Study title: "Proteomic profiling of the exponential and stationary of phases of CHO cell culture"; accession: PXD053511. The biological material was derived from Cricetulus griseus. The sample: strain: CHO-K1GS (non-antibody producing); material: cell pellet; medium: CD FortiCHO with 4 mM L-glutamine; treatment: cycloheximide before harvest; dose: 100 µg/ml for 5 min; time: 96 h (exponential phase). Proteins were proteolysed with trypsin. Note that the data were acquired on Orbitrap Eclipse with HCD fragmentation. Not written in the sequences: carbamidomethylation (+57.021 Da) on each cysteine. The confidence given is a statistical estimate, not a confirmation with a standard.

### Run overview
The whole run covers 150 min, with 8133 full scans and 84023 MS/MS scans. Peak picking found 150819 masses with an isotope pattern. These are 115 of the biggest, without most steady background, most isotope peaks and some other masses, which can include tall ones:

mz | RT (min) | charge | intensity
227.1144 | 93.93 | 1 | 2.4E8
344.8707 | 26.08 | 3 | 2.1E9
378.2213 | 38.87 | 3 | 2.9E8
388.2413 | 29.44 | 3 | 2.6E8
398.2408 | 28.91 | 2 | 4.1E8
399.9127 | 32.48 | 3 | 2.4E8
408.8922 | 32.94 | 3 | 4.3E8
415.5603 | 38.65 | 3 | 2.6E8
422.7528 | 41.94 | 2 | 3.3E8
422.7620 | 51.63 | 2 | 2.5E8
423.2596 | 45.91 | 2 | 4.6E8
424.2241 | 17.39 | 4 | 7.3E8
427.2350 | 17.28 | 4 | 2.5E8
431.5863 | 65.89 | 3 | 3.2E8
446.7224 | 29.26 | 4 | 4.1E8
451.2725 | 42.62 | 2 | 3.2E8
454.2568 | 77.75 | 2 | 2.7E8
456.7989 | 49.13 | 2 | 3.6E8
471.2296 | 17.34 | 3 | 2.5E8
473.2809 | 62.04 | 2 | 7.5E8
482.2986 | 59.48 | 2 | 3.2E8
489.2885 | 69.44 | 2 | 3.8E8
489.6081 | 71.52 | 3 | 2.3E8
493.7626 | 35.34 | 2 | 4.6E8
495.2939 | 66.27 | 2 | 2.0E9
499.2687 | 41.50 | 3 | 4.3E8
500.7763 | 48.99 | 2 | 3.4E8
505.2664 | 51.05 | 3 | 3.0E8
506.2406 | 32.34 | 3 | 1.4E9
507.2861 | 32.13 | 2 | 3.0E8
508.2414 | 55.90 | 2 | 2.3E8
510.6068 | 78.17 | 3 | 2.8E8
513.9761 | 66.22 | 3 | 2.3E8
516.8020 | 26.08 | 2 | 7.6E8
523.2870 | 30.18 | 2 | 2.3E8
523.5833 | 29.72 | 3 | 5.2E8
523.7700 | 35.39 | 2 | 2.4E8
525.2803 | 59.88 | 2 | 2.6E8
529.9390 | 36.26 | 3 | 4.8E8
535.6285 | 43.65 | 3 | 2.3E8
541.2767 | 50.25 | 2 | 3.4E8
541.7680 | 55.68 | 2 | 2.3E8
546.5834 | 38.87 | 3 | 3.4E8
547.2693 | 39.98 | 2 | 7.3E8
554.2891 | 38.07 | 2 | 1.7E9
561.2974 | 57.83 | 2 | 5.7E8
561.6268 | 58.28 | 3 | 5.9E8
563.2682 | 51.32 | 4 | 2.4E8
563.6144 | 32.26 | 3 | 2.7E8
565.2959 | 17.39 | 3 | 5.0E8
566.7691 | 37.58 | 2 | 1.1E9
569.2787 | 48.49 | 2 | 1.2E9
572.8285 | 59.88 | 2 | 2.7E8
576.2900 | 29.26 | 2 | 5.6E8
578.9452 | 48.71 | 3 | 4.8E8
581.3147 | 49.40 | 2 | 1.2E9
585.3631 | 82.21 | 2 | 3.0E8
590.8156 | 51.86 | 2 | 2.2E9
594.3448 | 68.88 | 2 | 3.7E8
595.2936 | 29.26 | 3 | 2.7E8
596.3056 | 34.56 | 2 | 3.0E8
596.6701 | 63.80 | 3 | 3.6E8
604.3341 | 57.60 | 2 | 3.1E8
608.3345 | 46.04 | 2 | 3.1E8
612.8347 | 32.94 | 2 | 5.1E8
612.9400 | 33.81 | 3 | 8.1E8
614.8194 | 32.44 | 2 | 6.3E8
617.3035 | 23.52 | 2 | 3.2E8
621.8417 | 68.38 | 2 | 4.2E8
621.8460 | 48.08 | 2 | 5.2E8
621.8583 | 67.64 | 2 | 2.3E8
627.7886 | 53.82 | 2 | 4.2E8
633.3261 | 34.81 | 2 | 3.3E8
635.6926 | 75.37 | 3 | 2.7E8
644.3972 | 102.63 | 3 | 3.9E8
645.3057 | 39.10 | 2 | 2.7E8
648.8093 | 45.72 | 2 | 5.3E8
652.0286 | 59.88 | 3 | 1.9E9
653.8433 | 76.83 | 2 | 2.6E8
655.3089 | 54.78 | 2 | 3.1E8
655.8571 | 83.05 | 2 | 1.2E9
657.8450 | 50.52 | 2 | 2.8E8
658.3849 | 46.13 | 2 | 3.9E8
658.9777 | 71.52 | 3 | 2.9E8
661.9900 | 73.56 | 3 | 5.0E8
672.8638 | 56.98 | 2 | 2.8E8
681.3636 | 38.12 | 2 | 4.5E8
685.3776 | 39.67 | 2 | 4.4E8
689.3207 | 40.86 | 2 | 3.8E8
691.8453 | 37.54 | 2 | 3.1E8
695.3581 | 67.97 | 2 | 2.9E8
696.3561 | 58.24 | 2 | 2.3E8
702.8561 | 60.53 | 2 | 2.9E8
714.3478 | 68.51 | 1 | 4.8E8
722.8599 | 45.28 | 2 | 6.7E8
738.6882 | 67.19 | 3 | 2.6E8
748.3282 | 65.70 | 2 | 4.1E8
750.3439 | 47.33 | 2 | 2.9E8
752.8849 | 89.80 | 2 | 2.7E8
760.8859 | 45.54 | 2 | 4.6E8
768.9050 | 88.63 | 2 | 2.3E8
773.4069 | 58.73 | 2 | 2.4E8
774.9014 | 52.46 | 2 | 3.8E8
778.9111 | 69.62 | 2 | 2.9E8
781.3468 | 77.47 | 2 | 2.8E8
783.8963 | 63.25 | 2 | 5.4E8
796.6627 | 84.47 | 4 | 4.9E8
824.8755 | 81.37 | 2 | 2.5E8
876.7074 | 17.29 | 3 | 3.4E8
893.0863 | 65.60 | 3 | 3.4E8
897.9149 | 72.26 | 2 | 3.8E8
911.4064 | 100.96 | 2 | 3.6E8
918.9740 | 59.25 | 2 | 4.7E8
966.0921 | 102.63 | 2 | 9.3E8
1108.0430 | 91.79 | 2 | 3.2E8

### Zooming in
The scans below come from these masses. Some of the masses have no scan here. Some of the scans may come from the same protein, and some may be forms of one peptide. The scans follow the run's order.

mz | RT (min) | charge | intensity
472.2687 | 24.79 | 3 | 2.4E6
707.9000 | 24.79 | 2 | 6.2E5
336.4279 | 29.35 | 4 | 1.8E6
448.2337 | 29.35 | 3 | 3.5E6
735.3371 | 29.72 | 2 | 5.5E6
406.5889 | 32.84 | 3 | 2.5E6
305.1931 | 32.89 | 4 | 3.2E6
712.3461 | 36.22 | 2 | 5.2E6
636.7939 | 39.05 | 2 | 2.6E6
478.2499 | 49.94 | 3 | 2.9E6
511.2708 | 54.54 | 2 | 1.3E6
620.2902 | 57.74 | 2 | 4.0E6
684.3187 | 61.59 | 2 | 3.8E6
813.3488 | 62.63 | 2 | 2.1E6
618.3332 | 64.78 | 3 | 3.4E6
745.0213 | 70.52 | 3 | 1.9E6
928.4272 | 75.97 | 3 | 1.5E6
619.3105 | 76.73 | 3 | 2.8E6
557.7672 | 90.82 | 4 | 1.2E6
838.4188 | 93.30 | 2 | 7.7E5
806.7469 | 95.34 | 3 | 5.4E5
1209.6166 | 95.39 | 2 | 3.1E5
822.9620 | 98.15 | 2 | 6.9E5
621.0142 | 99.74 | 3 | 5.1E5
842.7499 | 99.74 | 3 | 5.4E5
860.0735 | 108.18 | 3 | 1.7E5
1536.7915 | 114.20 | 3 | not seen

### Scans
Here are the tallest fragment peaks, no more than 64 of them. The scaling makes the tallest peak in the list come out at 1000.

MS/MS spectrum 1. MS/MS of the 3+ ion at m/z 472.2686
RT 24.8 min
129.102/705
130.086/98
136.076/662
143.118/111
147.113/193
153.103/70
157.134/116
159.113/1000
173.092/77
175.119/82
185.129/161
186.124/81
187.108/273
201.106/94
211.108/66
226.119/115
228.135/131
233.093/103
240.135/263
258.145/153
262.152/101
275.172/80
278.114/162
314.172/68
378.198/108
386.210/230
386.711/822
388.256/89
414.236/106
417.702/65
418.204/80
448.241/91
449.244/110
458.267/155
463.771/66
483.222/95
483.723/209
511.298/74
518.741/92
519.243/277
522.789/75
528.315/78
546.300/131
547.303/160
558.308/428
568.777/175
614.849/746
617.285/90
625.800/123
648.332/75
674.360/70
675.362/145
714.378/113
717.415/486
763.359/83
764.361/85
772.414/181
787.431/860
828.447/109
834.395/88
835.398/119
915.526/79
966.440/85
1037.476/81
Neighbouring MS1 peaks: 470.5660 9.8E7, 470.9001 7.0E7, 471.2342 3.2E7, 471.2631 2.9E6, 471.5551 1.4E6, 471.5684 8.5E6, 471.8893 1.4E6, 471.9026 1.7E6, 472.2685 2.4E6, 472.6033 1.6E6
Fragment ions:
147.11: y1 +K
275.17: y2 +Q
388.26: y3 +L
787.43: y7
915.53: y8 +K
458.27: y8^2
522.79: y9^2 +E
558.31: y10^2 +A
614.85: y11^2 +I
187.11: b2 +SV
129.10: y1-H2O
130.09: y1-NH3
258.15: y2-NH3
159.11: a2
314.17: int(IAE)
Likeliest peptide: SVIAEKPSSQLQK
Match probability: 99%
Could also be: none found

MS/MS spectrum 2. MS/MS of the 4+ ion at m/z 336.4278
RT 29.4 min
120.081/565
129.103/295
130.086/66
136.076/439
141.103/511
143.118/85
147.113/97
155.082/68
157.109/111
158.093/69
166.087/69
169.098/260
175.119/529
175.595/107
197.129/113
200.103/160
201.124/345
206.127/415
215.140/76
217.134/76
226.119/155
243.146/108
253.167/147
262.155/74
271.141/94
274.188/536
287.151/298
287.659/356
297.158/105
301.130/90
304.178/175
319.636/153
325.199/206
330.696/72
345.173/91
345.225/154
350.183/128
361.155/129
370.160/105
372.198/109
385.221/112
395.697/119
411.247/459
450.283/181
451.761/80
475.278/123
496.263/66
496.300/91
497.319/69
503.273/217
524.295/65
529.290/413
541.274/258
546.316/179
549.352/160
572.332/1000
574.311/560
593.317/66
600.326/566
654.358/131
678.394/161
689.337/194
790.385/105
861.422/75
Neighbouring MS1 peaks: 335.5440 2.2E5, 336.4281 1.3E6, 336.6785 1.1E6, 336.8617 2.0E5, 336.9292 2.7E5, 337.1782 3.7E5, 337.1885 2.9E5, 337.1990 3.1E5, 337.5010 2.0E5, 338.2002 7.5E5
Fragment ions:
175.12: y1 +R
274.19: y2 +V
411.25: y3 +H
206.13: y3^2
574.31: y4 +Y
287.66: y4^2
689.34: y5 +D
345.17: y5^2
790.39: y6 +T
395.70: y6^2
861.42: y7 +A
372.20: y9^3 +RP
385.22: b3 +DLR
654.36: b6 +PAT
157.11: y1-H2O
158.09: y1-NH3
201.12: a2
325.20: int(RPA)
136.08: imm. Y
Likeliest peptide: DLRPATDYHVR
Match probability: 99%
Could also be: none found

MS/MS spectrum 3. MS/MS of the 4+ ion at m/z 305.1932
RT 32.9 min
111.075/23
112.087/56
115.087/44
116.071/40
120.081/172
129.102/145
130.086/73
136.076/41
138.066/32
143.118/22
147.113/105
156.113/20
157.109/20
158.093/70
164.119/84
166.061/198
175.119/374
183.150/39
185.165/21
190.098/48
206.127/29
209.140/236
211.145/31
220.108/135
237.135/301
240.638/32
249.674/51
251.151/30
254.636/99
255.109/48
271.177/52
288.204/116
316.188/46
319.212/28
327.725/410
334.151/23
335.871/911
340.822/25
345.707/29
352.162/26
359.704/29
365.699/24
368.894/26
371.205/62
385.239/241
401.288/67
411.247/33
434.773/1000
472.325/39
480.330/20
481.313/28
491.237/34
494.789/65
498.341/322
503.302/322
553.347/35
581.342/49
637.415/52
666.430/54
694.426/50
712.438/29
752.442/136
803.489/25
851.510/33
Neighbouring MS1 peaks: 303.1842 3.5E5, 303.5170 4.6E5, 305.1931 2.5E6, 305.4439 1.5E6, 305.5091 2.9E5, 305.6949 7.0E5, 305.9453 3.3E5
Fragment ions:
175.12: y1 +R
288.20: y2 +L
401.29: y3 +I
498.34: y4 +P
249.67: y4^2
327.73: y5^2 +R
385.24: y6^2 +D
434.77: y7^2 +V
503.30: y8^2 +H
335.87: y8^3
368.89: y9^3 +V
157.11: y1-H2O
158.09: y1-NH3
271.18: y2-NH3
480.33: y4-H2O
481.31: y4-NH3
637.42: y5-NH3
319.21: y5-NH3^2
752.44: y6-NH3
851.51: y7-NH3
494.79: y8-NH3^2
185.17: a2
183.15: int(PI-CO)
209.14: int(VH-CO)
211.15: int(PI)
237.14: int(VH)
352.16: int(HVD)
371.21: int(VDR)
112.09: imm. R-NH3
Likeliest peptide: LVHVDRPILR
Match probability: 99%
Could also be: none found

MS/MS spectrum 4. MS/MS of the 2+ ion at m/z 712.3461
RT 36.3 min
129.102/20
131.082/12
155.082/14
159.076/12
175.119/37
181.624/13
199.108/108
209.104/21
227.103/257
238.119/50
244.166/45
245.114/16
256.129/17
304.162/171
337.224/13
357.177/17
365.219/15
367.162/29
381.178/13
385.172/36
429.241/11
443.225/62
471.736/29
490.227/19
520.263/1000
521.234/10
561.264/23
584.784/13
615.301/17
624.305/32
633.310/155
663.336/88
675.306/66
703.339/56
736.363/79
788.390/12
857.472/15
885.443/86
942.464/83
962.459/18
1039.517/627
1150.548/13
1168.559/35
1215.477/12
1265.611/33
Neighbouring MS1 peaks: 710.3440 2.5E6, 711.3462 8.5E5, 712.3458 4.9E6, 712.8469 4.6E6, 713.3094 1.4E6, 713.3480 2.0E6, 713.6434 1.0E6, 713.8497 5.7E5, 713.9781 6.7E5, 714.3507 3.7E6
Fragment ions:
175.12: y1 +R
304.16: y2 +E
490.23: y4 +AD
561.26: y5 +A
675.31: y6 +N
788.39: y7 +I
885.44: y8 +P
443.23: y8^2
942.46: y9 +G
471.74: y9^2
1039.52: y10 +P
520.26: y10^2
1168.56: y11 +E
584.78: y11^2
1265.61: y12 +P
633.31: y12^2
159.08: b2 +GT
256.13: b3 +P
385.17: b4 +E
1150.55: y11-H2O
624.31: y12-H2O^2
238.12: b3-H2O
367.16: b4-H2O
521.23: b6-H2O
131.08: a2
357.18: a4
703.34: precursor-H2O^2
155.08: int(PG)
199.11: int(TP)
227.10: int(PE)
365.22: int(PGPI)
381.18: int(PEPG)
Likeliest peptide: GTPEPGPINAADER
Match probability: 99%
Could also be: none found

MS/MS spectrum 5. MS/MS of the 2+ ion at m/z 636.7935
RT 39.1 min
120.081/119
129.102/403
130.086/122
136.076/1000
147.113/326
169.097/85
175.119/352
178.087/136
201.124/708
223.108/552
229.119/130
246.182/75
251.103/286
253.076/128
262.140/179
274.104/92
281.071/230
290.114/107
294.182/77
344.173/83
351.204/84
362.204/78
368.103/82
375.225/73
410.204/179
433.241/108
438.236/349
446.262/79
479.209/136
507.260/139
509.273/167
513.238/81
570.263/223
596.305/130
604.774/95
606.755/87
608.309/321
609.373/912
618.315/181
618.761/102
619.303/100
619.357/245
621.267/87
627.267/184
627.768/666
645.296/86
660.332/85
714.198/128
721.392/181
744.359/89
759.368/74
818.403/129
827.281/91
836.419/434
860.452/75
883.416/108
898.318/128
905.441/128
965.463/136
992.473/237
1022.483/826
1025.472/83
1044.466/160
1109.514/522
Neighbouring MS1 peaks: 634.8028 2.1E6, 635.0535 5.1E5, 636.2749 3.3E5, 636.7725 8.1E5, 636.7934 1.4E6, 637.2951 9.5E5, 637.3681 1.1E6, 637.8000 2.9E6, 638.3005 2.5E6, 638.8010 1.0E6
Fragment ions:
147.11: y1 +K
246.18: y2 +V
507.26: y4 +CT
608.31: y5 +T
721.39: y6 +L
836.42: y7 +D
965.46: y8 +E
1022.48: y9 +G
1109.51: y10 +S
251.10: b2 +YS
129.10: y1-H2O
130.09: y1-NH3
818.40: y7-H2O
410.20: y7-NH3^2
290.11: b3-H2O
223.11: a2
274.10: int(SGE)
136.08: imm. Y
Likeliest peptide: YSGEDLTCTVK
Match probability: 99%
Could also be: none found

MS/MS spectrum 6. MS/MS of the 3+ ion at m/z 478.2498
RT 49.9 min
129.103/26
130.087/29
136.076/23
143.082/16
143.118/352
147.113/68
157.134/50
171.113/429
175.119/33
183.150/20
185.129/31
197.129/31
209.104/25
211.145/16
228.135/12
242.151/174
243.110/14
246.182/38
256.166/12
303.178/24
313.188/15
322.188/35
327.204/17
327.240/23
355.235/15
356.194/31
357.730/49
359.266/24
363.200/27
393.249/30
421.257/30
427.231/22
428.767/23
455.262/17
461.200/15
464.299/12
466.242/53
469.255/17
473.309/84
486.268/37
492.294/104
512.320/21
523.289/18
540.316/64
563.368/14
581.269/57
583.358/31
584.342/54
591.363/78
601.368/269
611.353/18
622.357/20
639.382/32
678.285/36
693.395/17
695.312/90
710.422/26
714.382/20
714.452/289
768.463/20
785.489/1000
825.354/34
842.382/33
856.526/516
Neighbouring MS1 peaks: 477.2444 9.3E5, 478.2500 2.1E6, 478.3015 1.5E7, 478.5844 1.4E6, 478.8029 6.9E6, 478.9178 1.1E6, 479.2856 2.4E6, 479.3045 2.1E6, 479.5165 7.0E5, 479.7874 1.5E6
Fragment ions:
175.12: y1 +R
303.18: y2 +Q
466.24: y3 +Y
581.27: y4 +D
695.31: y5 +N
842.38: y6 +F
209.10: b2 +AH
322.19: b3 +L
421.26: b4 +V
492.29: b5 +A
591.36: b6 +V
678.29: y5-NH3
825.35: y6-NH3
464.30: a5
563.37: a6
136.08: imm. Y
Likeliest peptide: AHLVAVFNDYQR
Match probability: 90%
Could also be: none found
Apparently also in the isolation window: VAALQNLVK, charge 2, m/z 478.30; its peaks: y1 147.11, b2 171.11, b3 242.15, y2 246.18, b4 355.24, y3 359.27, y4 473.31, y5 601.37, b7 710.42, y6 714.45, y7 785.49, y8 856.53

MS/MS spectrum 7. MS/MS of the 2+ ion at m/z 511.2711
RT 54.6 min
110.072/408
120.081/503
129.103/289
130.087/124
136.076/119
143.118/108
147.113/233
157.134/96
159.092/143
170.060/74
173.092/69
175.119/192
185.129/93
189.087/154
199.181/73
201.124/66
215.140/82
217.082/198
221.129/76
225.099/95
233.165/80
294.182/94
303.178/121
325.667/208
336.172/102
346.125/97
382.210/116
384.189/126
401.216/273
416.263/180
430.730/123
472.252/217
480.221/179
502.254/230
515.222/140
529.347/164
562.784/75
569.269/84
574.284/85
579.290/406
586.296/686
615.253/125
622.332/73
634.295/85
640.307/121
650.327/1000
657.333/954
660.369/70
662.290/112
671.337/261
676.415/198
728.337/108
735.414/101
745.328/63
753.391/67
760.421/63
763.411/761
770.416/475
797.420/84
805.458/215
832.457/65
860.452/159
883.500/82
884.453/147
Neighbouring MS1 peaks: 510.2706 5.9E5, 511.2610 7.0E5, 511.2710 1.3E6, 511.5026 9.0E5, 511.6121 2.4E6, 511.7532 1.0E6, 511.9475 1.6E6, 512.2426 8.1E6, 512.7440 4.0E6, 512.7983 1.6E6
Fragment ions:
175.12: y1 +R
303.18: y3 +AG
416.26: y4 +I
529.35: y5 +L
676.42: y6 +F
805.46: y7 +E
217.08: b2 +SE
346.13: b3 +E
189.09: a2
120.08: imm. F
Likeliest peptide: SEEFLIAGR
Match probability: 99%
Could also be: none found
Apparently also in the isolation window: HADVGVALLANAPER, charge 3, m/z 511.61; its peaks: y3 401.22, y4 472.25, b5 480.22, b6 579.29, y5 586.30, b7 650.33, y6 657.33, b8 763.41, y7 770.42, y8 883.50

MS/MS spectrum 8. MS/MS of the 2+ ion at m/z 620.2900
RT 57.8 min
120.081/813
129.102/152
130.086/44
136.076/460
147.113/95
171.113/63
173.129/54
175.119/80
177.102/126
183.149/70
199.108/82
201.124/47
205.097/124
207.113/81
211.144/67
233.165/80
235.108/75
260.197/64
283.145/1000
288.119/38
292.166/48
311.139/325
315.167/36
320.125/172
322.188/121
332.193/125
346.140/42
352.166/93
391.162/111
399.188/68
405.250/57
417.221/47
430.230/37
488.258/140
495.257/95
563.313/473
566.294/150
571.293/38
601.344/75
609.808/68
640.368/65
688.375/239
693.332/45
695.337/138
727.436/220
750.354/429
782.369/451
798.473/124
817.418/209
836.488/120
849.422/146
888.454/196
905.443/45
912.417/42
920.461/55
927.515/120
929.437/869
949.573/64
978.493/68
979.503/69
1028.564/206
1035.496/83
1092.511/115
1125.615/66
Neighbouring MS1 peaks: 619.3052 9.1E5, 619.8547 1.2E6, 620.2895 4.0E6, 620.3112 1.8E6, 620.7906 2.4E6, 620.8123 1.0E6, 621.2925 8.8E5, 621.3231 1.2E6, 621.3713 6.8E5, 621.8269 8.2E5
Fragment ions:
175.12: y1 +R
322.19: y2 +F
693.33: y6
750.35: y7 +G
849.42: y8 +V
920.46: y9 +A
1035.50: y10 +D
205.10: b2 +GF
320.13: b3 +D
391.16: b4 +A
177.10: a2
120.08: imm. F
Likeliest peptide: GFDAVGNAADFR
Match probability: 90%
Could also be: none found
Apparently also in the isolation window: FYFSEAYNAK, charge 2, m/z 620.29; its peaks: y1 147.11, b2 311.14, y3 332.19, y4 495.26, y5 566.29, y6 695.34, y7 782.37, y8 929.44

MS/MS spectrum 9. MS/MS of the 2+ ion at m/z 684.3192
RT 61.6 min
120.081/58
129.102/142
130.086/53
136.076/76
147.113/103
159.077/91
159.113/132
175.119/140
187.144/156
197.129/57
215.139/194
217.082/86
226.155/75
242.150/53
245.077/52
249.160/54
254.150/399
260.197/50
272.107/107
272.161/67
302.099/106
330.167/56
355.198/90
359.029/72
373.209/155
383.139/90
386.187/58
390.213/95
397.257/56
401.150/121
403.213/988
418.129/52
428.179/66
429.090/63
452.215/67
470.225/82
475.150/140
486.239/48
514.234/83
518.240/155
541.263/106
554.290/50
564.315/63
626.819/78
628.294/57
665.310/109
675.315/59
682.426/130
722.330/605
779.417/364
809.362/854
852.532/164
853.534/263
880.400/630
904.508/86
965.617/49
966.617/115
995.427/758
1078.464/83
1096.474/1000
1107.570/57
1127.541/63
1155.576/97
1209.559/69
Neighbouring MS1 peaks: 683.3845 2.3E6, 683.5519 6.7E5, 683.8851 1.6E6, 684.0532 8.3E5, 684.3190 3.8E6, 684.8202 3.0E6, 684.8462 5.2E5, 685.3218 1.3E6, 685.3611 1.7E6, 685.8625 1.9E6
Fragment ions:
175.12: y1 +R
403.21: y3 +PM
518.24: y4 +D
665.31: y5 +F
722.33: y6 +G
809.36: y7 +S
880.40: y8 +A
995.43: y9 +D
1096.47: y10 +T
1209.56: y11 +I
159.08: b2 +GT
272.16: b3 +I
373.21: b4 +T
386.19: y3-NH3
1078.46: y10-H2O
254.15: b3-H2O
355.20: b4-H2O
470.23: b5-H2O
541.26: b6-H2O
628.29: b7-H2O
675.32: precursor-H2O^2
187.14: int(TI-CO)
197.13: int(TI-H2O)
215.14: int(TI)
217.08: int(TD)
330.17: int(ITD)
120.08: imm. F
Likeliest peptide: GTITDASGFDPMR
Match probability: 99%
Could also be: none found

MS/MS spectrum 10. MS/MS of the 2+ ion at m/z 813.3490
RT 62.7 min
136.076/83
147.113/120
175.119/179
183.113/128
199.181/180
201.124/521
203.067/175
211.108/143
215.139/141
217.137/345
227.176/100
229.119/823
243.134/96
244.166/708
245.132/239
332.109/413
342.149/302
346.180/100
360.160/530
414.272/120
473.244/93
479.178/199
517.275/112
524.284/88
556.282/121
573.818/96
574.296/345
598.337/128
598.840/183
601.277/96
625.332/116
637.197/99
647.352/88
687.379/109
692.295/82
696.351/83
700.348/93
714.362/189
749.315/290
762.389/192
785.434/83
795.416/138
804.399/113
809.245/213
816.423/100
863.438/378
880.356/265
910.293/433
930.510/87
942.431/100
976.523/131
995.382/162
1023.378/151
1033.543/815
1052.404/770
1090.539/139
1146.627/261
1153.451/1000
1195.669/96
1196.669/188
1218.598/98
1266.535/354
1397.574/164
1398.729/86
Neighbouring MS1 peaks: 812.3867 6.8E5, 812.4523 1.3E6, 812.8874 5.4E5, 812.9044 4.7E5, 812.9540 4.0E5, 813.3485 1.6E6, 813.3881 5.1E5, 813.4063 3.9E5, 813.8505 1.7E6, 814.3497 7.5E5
Fragment ions:
147.11: y1 +K
244.17: y2 +P
692.30: y6
749.32: y7 +G
880.36: y8 +M
995.38: y9 +D
1052.40: y10 +G
1153.45: y11 +T
1266.54: y12 +L
1397.57: y13 +M
229.12: b2 +EV
360.16: b3 +M
473.24: b4 +L
574.30: b5 +T
211.11: b2-H2O
342.15: b3-H2O
556.28: b5-H2O
201.12: a2
215.14: int(LT)
217.14: int(ML-CO)
245.13: int(ML)
346.18: int(MLT)
Likeliest peptide: EVMLTGDMGSMDDPK
Match probability: 99%
Could also be: none found

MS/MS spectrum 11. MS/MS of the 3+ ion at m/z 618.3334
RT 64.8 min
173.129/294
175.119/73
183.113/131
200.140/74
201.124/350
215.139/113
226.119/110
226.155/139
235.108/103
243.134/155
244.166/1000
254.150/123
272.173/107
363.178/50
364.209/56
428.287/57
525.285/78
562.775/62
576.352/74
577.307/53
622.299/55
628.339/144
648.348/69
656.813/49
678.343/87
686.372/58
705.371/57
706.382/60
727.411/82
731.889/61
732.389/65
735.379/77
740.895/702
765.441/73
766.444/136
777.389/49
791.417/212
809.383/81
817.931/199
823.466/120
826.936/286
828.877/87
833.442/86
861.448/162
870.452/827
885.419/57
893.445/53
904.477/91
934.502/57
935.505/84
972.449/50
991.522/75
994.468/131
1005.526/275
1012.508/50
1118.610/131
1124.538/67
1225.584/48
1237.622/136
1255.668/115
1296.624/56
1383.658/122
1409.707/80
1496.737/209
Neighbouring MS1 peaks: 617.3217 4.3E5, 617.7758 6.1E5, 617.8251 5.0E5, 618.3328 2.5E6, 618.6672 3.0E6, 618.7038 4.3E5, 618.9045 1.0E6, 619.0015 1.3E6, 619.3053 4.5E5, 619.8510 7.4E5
Fragment ions:
244.17: y2 +PK
428.29: y4 +AI
686.37: y6 +EE
833.44: y7 +F
904.48: y8 +A
1005.53: y9 +T
1118.61: y10 +L
1255.67: y11 +H
628.34: y11^2
740.90: y13^2 +PQ
791.42: y14^2 +T
826.94: y15^2 +A
870.45: y16^2 +S
201.12: b2 +IS
735.38: b7
1496.74: b14
226.16: y2-H2O
731.89: y13-H2O^2
817.93: y15-H2O^2
861.45: y16-H2O^2
183.11: b2-H2O
254.15: b3-H2O
173.13: a2
215.14: int(LT)
226.12: int(PQ)
363.18: int(PQH)
577.31: int(PQHLT)
648.35: int(PQHLTA)
732.39: y13-H2O^2+i
Likeliest peptide: ISATPQHLTAFEEAIPK
Match probability: 99%
Could also be: none found

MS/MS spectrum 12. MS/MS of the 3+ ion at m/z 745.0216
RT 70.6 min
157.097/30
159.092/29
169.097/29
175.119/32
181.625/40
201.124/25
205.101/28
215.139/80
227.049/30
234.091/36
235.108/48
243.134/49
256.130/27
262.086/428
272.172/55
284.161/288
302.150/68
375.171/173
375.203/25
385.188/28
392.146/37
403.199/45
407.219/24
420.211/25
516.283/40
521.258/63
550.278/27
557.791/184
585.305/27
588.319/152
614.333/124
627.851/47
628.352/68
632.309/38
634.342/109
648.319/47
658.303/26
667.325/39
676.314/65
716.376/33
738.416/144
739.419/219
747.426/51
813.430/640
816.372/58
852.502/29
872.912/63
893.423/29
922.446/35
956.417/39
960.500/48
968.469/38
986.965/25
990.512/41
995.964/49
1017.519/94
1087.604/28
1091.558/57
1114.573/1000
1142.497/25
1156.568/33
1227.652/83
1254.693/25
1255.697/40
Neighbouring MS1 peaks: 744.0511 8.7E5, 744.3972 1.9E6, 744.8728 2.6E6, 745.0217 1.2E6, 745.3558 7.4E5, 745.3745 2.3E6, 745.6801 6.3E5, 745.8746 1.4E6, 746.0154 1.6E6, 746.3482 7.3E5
Fragment ions:
420.21: y4
521.26: y5 +T
634.34: y6 +L
747.43: y7 +I
990.51: y9 +DQ
1091.56: y10 +T
995.96: y17^2
243.13: b2 +LE
956.42: b8
1142.50: b9 +W
986.97: y17-H2O^2
215.14: a2
159.09: imm. W
Likeliest peptide: LESDTHCLWTDQILTGSEK
Match probability: 90%
Could also be: none found
Apparently also in the isolation window: TCLPGFPGAPCAIK, charge 2, m/z 744.87; its peaks: b2 262.09, b3 375.17, y5 588.32, b6 676.31, y7 716.38, y8 813.43, y9 960.50, y10 1017.52, y11 1114.57, y12 1227.65

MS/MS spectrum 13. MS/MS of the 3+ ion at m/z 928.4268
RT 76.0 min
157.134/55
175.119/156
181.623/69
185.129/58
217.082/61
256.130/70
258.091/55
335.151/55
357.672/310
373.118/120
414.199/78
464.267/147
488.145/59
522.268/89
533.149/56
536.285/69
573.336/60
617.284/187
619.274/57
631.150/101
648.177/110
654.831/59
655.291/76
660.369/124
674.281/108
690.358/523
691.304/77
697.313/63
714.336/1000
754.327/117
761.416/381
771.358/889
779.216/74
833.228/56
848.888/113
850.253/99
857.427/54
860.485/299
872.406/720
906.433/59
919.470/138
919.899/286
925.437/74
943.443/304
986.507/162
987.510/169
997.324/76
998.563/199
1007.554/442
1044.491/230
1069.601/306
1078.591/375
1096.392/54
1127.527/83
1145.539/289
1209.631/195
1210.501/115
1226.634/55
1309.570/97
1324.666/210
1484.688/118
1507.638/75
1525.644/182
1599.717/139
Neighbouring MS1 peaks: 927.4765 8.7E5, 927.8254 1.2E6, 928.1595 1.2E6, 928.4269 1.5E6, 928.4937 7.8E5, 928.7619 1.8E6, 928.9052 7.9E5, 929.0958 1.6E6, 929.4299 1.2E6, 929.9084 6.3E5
Fragment ions:
175.12: y1 +R
335.15: y2 +C
617.28: y5 +PGQ
714.34: y6 +P
357.67: y6^2
771.36: y7 +G
872.41: y8 +T
943.44: y9 +A
1044.49: y10 +T
1145.54: y11 +T
185.13: b2 +AL
414.20: b4 +ND
691.30: b7 +GGY
1210.50: b12
1309.57: b13 +V
1525.64: b15 +SE
697.31: y6-NH3
754.33: y7-NH3
925.44: y9-H2O
1127.53: y11-H2O
674.28: b7-NH3
1507.64: b15-H2O
157.13: a2
217.08: int(SE)
256.13: int(TGP)
Likeliest peptide: ALNDGGYGPYSDVSEITTATGPPGQCR
Match probability: 99%
Could also be: none found
Apparently also in the isolation window: CPDCDMAFVTSGELVR, charge 2, m/z 928.91; its peaks: b2 258.09, b3 373.12, b4 533.15, y5 573.34, b5 648.18, y6 660.37, y7 761.42, b6 779.22, b7 850.25, y8 860.49, b8 997.32, y9 1007.55, y10 1078.59, b9 1096.39, y11 1209.63, y12 1324.67, y13 1484.69, y14 1599.72

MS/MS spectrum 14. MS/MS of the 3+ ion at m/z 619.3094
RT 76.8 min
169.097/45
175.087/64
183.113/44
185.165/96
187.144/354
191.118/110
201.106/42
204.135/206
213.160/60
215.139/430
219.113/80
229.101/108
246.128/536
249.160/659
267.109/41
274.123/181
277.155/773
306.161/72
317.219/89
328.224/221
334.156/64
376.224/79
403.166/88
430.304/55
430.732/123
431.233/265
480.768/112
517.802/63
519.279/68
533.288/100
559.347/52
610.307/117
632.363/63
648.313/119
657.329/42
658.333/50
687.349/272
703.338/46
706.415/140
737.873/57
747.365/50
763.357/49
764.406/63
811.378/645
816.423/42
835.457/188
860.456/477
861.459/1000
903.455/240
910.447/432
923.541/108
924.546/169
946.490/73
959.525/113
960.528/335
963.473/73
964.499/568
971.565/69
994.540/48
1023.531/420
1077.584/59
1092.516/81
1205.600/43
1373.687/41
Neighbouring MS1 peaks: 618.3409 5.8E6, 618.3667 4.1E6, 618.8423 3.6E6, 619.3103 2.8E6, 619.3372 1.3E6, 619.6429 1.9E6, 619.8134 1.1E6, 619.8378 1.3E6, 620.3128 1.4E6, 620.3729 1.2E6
Fragment ions:
763.36: y6
963.47: y8 +SL
1092.52: y9 +E
1205.60: y10 +L
1373.69: y12 +PA
687.35: y12^2
737.87: y13^2 +T
219.11: b2 +FA
764.41: b7
191.12: a2
Likeliest peptide: FAYTPALESLCGYVHK
Match probability: 90%
Could also be: none found
Apparently also in the isolation window: YIVPMITVDGK, charge 2, m/z 618.34; its peaks: y2 204.14, b2 277.16, b3 376.22, y5 519.28, y6 632.36, y8 860.46, y9 959.53

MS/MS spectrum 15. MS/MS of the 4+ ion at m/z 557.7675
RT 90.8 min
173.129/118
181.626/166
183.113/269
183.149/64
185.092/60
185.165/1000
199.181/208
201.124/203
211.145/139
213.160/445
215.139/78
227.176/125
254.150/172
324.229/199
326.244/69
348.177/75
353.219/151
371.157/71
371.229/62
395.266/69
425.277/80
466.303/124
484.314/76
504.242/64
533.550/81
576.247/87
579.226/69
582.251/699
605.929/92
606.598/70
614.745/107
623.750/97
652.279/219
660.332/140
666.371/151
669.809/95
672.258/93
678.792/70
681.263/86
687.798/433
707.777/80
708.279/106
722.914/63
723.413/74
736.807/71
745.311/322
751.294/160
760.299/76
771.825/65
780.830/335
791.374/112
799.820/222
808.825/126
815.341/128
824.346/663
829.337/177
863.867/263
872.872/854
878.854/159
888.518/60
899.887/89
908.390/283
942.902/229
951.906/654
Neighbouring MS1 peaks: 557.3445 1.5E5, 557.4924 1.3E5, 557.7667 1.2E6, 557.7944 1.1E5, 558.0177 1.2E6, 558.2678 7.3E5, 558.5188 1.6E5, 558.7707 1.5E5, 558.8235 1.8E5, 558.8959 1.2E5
Fragment ions: none made
Likeliest peptide: unknown

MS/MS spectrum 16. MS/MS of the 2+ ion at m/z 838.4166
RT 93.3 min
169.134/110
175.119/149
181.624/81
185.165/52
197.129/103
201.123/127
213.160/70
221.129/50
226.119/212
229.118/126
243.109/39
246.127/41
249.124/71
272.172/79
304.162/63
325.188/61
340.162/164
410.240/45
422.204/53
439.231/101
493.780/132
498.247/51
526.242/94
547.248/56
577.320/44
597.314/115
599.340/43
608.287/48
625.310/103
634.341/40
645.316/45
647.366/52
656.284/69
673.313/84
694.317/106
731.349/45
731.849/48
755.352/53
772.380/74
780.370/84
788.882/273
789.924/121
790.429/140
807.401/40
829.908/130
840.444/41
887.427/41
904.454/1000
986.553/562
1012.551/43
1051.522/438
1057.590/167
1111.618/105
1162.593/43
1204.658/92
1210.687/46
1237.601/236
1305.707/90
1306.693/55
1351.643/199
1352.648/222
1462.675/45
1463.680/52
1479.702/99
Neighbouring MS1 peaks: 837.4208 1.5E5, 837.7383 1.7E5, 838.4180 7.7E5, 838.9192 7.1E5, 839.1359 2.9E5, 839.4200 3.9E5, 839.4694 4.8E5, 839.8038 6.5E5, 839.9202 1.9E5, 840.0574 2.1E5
Fragment ions:
175.12: y1 +R
304.16: y2 +E
547.25: y4 +NE
694.32: y5 +F
807.40: y6 +I
904.45: y7 +P
1051.52: y8 +F
1237.60: y9 +W
1351.64: y10 +N
1479.70: y11 +Q
788.88: y12^2 +P
197.13: b2 +VP
325.19: b3 +Q
439.23: b4 +N
625.31: b5 +W
772.38: b6 +F
887.43: y7-NH3
1462.68: y11-NH3
731.35: y11-H2O^2
731.85: y11-NH3^2
780.37: y12-NH3^2
422.20: b4-NH3
608.29: b5-NH3
755.35: b6-NH3
169.13: a2
597.31: a5
829.91: precursor-NH3^2
226.12: int(PQ)
243.11: int(QN)
340.16: int(PQN)
526.24: int(PQNW)
673.31: int(PQNWF)
1352.65: y10+i
1463.68: y11-NH3+i
Likeliest peptide: VPQNWFPIFNEER
Match probability: 99%
Could also be: none found
Apparently also in the isolation window: VETGVLKPGMVVTFAPVNVTTEVK, charge 3, m/z 839.14; its peaks: b2 229.12, y5 577.32, b6 599.34, y7 790.43, y9 986.55, b10 1012.55, y10 1057.59, b11 1111.62, y11 1204.66, b12 1210.69, y12 1305.71

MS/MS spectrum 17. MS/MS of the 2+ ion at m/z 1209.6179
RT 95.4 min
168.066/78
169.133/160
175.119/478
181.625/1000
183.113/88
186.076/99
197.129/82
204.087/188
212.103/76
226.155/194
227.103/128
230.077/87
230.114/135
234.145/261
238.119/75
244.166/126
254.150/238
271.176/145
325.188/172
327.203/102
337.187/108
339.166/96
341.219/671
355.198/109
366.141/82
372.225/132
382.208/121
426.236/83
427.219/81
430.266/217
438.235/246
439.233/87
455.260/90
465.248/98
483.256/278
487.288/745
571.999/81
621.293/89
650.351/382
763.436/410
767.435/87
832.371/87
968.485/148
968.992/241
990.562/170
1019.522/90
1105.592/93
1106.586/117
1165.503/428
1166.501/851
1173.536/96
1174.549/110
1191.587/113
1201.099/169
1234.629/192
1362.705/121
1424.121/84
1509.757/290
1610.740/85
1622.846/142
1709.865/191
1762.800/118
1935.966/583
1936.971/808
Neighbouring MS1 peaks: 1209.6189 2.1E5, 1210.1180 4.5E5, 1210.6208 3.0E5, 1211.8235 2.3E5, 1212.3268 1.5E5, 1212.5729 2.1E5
Fragment ions:
234.15: y2 +SK
430.27: y4 +PV
487.29: y5 +G
650.35: y6 +Y
763.44: y7 +L
990.56: y9 +NI
1105.59: y10 +D
1234.63: y11 +E
1509.76: y13 +FQ
1622.85: y14 +L
1709.87: y15 +S
1935.97: y17 +PE
968.49: y17^2
254.15: b3 +GPV
382.21: b4 +Q
483.26: b5 +T
465.25: b5-H2O
226.16: a3
455.26: a5
1201.10: precursor-NH3^2
325.19: int(PVQ)
341.22: int(NIL)
426.24: int(PVQT)
427.22: int(PESL)
968.99: y17^2+i
1106.59: y10+i
1936.97: y17+i
Likeliest peptide: GPVQTPESLFQEDNILYGPVSK
Match probability: 99%
Could also be: none found

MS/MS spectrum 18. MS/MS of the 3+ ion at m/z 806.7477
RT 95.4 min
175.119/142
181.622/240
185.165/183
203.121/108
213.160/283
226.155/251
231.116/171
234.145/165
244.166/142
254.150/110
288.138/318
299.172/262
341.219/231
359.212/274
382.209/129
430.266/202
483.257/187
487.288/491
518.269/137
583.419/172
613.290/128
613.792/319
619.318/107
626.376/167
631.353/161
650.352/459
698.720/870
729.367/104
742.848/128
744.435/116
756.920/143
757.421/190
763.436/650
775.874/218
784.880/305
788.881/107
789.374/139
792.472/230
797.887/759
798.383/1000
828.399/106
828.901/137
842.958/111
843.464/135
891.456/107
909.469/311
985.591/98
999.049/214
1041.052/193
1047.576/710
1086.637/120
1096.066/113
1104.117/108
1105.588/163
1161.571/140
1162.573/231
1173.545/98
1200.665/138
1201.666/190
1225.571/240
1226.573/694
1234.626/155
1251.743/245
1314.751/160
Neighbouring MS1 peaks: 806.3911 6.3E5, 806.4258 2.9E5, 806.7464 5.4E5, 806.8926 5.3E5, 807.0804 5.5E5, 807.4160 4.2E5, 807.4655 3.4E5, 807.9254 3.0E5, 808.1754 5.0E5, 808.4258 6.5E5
The same neutral mass as scan 17, in a different charge state and at about the same time. Recurring here: scan 17's b5, y2, y4, y5, y6, y7, y10 and y11.
Fragment ions:
234.15: y2 +SK
430.27: y4 +PV
487.29: y5 +G
650.35: y6 +Y
763.44: y7 +L
1105.59: y10 +DNI
1234.63: y11 +E
254.15: b3 +GPV
382.21: b4 +Q
483.26: b5 +T
909.47: b9
891.46: b9-H2O
226.16: a3
341.22: int(NIL)
Likeliest peptide: GPVQTPESLFQEDNILYGPVSK
Match probability: 99%
Could also be: none found

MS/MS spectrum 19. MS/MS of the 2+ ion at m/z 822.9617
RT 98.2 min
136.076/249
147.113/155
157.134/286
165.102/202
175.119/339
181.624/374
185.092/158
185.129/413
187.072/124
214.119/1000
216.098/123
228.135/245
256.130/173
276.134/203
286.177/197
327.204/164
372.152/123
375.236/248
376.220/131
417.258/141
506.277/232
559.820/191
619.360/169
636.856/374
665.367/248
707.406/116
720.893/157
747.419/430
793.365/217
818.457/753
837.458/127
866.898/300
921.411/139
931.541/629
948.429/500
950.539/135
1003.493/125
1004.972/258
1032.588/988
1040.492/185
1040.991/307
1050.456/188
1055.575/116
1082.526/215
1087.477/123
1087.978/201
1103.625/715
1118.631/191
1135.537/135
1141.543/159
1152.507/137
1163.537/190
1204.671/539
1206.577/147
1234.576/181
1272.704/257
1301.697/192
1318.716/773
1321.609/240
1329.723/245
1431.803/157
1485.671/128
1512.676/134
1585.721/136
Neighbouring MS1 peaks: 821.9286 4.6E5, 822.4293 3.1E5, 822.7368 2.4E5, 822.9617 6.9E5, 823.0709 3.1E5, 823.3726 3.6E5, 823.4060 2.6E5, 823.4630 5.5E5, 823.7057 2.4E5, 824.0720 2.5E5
Fragment ions:
175.12: y1 +R
375.24: y3 +SI
506.28: y4 +M
619.36: y5 +L
747.42: y6 +Q
818.46: y7 +A
931.54: y8 +L
1032.59: y9 +T
1103.63: y10 +A
1204.67: y11 +T
1318.72: y12 +N
1431.80: y13 +I
214.12: b2 +VN
327.20: b3 +I
1301.70: y12-NH3
157.13: int(LA-CO)
185.13: int(LA)
216.10: int(NT)
228.14: int(NI)
286.18: int(ATL)
Likeliest peptide: VNINTATLAQLMSIR
Match probability: 99%
Could also be: none found

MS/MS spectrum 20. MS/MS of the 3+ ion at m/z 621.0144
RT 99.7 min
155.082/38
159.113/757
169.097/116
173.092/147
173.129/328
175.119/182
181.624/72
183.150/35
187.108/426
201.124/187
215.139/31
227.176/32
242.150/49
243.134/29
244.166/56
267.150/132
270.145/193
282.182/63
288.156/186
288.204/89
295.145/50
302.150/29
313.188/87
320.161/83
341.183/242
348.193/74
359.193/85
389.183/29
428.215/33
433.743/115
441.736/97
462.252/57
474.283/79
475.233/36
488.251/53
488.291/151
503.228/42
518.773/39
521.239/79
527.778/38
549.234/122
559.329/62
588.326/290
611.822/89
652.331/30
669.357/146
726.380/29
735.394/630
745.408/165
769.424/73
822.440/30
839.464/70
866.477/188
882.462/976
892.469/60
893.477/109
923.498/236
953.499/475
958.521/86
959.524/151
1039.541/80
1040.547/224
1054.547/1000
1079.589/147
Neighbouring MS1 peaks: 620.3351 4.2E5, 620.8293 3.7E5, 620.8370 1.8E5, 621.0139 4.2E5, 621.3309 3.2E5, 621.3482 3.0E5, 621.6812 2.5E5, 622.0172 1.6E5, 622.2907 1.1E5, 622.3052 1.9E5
Fragment ions:
769.42: y6
866.48: y7 +P
433.74: y7^2
923.50: y8 +G
462.25: y8^2
1079.59: y10 +GV
242.15: b2 +IQ
313.19: b3 +A
669.36: b6 +INE
839.46: b8 +IG
588.33: y11-NH3^2
652.33: b6-NH3
822.44: b8-NH3
Likeliest peptide: IQAINEIGVGPFSQFIK
Match probability: 99%
Could also be: none found
Apparently also in the isolation window: SVTAFFNWLR, charge 2, m/z 620.83; its peaks: y1 175.12, b2 187.11, b3 288.16, y2 288.20, b4 359.19, y3 474.28, y5 735.39, y6 882.46, y7 953.50, y8 1054.55

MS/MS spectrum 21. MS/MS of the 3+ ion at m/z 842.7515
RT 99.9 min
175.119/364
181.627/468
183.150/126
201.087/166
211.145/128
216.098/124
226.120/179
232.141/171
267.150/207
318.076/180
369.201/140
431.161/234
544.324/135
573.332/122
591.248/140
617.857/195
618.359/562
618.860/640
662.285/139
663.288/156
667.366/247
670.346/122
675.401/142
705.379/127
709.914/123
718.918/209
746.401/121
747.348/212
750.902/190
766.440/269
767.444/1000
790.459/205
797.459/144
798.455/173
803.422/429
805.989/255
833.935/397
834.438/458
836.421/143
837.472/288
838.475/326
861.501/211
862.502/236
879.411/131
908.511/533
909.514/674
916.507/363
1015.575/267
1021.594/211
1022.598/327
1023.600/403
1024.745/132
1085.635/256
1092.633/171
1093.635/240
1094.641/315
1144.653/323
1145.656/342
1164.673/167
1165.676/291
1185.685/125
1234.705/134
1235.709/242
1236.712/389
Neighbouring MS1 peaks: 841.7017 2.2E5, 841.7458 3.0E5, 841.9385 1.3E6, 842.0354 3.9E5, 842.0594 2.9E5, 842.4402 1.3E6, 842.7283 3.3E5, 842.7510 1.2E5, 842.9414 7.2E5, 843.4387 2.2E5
Fragment ions:
175.12: y1 +R
544.32: y4 +LQQ
790.46: y6 +FV
861.50: y7 +A
1144.65: y10 +PSV
1145.66: y10+i
Likeliest peptide: CVDTSQELSGAFSPSVAFVLQQR
Match probability: 60%
Could also be: none found

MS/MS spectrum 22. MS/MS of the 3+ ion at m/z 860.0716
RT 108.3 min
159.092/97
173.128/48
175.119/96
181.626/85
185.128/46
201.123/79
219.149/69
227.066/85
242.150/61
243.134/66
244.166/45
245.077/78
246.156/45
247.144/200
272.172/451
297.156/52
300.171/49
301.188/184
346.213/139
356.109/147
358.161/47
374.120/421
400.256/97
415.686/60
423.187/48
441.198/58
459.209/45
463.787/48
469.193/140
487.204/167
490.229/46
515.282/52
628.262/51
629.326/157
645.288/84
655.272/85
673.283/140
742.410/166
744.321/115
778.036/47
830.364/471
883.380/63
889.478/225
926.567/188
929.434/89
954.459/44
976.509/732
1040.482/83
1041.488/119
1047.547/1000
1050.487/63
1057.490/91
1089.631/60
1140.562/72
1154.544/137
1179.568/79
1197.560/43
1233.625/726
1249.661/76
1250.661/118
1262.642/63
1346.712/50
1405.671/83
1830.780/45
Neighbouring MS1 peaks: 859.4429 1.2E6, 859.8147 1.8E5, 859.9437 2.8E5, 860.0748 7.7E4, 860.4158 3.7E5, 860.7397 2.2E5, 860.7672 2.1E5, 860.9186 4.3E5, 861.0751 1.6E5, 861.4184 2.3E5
Fragment ions:
175.12: y1 +R
272.17: y2 +P
1057.49: y9
1154.54: y10 +P
247.14: b2 +VF
346.21: b3 +V
219.15: a2
Likeliest peptide: VFVMPNMDDVYIPLMHSAMDPR
Match probability: 90%
Could also be: none found
Apparently also in the isolation window: EDELWASFLNDVGPK, charge 2, m/z 860.42; its peaks: y2 244.17, b2 245.08, y3 301.19, b3 374.12, y4 400.26, b4 487.20, y5 515.28, y6 629.33, b5 673.28, y7 742.41, b6 744.32, y8 889.48, y9 976.51, y10 1047.55, y11 1233.63, y12 1346.71

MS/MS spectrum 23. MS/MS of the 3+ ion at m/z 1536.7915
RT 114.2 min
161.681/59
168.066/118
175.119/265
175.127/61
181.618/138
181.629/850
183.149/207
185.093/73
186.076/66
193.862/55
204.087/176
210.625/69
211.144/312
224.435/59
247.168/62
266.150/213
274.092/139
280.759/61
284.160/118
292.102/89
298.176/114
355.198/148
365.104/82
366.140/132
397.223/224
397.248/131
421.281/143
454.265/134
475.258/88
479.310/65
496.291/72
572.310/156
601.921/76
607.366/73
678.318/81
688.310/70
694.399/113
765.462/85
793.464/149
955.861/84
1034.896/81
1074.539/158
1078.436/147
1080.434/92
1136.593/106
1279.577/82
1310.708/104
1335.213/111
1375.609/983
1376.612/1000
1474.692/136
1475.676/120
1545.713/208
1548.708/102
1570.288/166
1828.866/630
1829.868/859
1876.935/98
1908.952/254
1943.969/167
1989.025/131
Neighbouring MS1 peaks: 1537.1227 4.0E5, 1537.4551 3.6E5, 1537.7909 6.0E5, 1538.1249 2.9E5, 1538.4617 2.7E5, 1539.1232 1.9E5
Fragment ions: none made
Likeliest peptide: no peptide assigned

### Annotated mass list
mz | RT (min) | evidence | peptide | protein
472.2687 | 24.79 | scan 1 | SVIAEKPSSQLQK | Eepd1
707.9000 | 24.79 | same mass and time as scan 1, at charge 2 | SVIAEKPSSQLQK | Eepd1
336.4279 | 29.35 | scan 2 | DLRPATDYHVR | Fndc3b
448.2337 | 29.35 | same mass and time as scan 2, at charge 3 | DLRPATDYHVR | Fndc3b
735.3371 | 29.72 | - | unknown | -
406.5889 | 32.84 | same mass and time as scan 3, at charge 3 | LVHVDRPILR | Dnpep
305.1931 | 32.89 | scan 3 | LVHVDRPILR | Dnpep
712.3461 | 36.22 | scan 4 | GTPEPGPINAADER | Dnpep
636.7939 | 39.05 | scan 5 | YSGEDLTCTVK | Fndc3b
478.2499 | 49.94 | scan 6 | AHLVAVFNDYQR | Anxa11
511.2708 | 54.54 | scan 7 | SEEFLIAGR | Timp1
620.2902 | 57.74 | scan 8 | GFDAVGNAADFR | Timp1
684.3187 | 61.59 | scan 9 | GTITDASGFDPMR | Anxa11
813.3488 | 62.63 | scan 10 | EVMLTGDMGSMDDPK | Fndc3b
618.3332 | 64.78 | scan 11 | ISATPQHLTAFEEAIPK | Dnpep
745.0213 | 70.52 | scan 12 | LESDTHCLWTDQILTGSEK | Timp1
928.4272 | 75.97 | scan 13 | ALNDGGYGPYSDVSEITTATGPPGQCR | Fndc3b
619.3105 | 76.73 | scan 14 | FAYTPALESLCGYVHK | Timp1
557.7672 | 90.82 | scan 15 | unknown | -
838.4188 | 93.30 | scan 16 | VPQNWFPIFNEER | Mgme1
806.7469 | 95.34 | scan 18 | GPVQTPESLFQEDNILYGPVSK | Mgme1
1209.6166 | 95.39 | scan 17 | GPVQTPESLFQEDNILYGPVSK | Mgme1
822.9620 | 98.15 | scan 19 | VNINTATLAQLMSIR | Eepd1
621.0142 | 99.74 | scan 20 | IQAINEIGVGPFSQFIK | Fndc3b
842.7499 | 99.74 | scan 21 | CVDTSQELSGAFSPSVAFVLQQR (uncertain) | Fndc3b, if the peptide is right
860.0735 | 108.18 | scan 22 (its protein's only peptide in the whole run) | VFVMPNMDDVYIPLMHSAMDPR | Tex2 (rests on one peptide)
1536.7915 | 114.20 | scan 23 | unknown | -

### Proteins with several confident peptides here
- Scans 1 and 19: 2 peptides of Endonuclease/exonuclease/phosphatase family domain-containing protein 1 (Eepd1, G3HTJ3). These scans cover residues 137-151 and 335-347 of its 569 residues.
- Scans 2, 5, 10, 13 and 20: 5 peptides of Fibronectin type III domain-containing protein 3B (Fndc3b, A0A8C2MAR2). These scans cover residues 347-357, 529-539, 748-774, 938-954 and 1157-1171 of its 1207 residues. Scan 21 may belong here too.
- Scans 3, 4 and 11: 3 peptides of Aspartyl aminopeptidase (Dnpep, A0A9J7F7L7). These scans cover residues 154-163, 202-215 and 323-339 of its 475 residues.
- Scans 6 and 9: 2 peptides of Annexin (Anxa11, G3HHA9). These scans cover residues 190-202 and 387-398 of its 503 residues.
- Scans 7, 8, 12 and 14: 4 peptides of Metalloproteinase inhibitor 1 (Timp1, G3IBH0). These scans cover residues 70-97, 102-110 and 161-179 of its 203 residues.
- Scans 16, 17 and 18: 2 peptides of Mitochondrial genome maintenance exonuclease 1 (Mgme1, G3GVW8). These scans cover residues 61-82 and 94-106 of its 338 residues.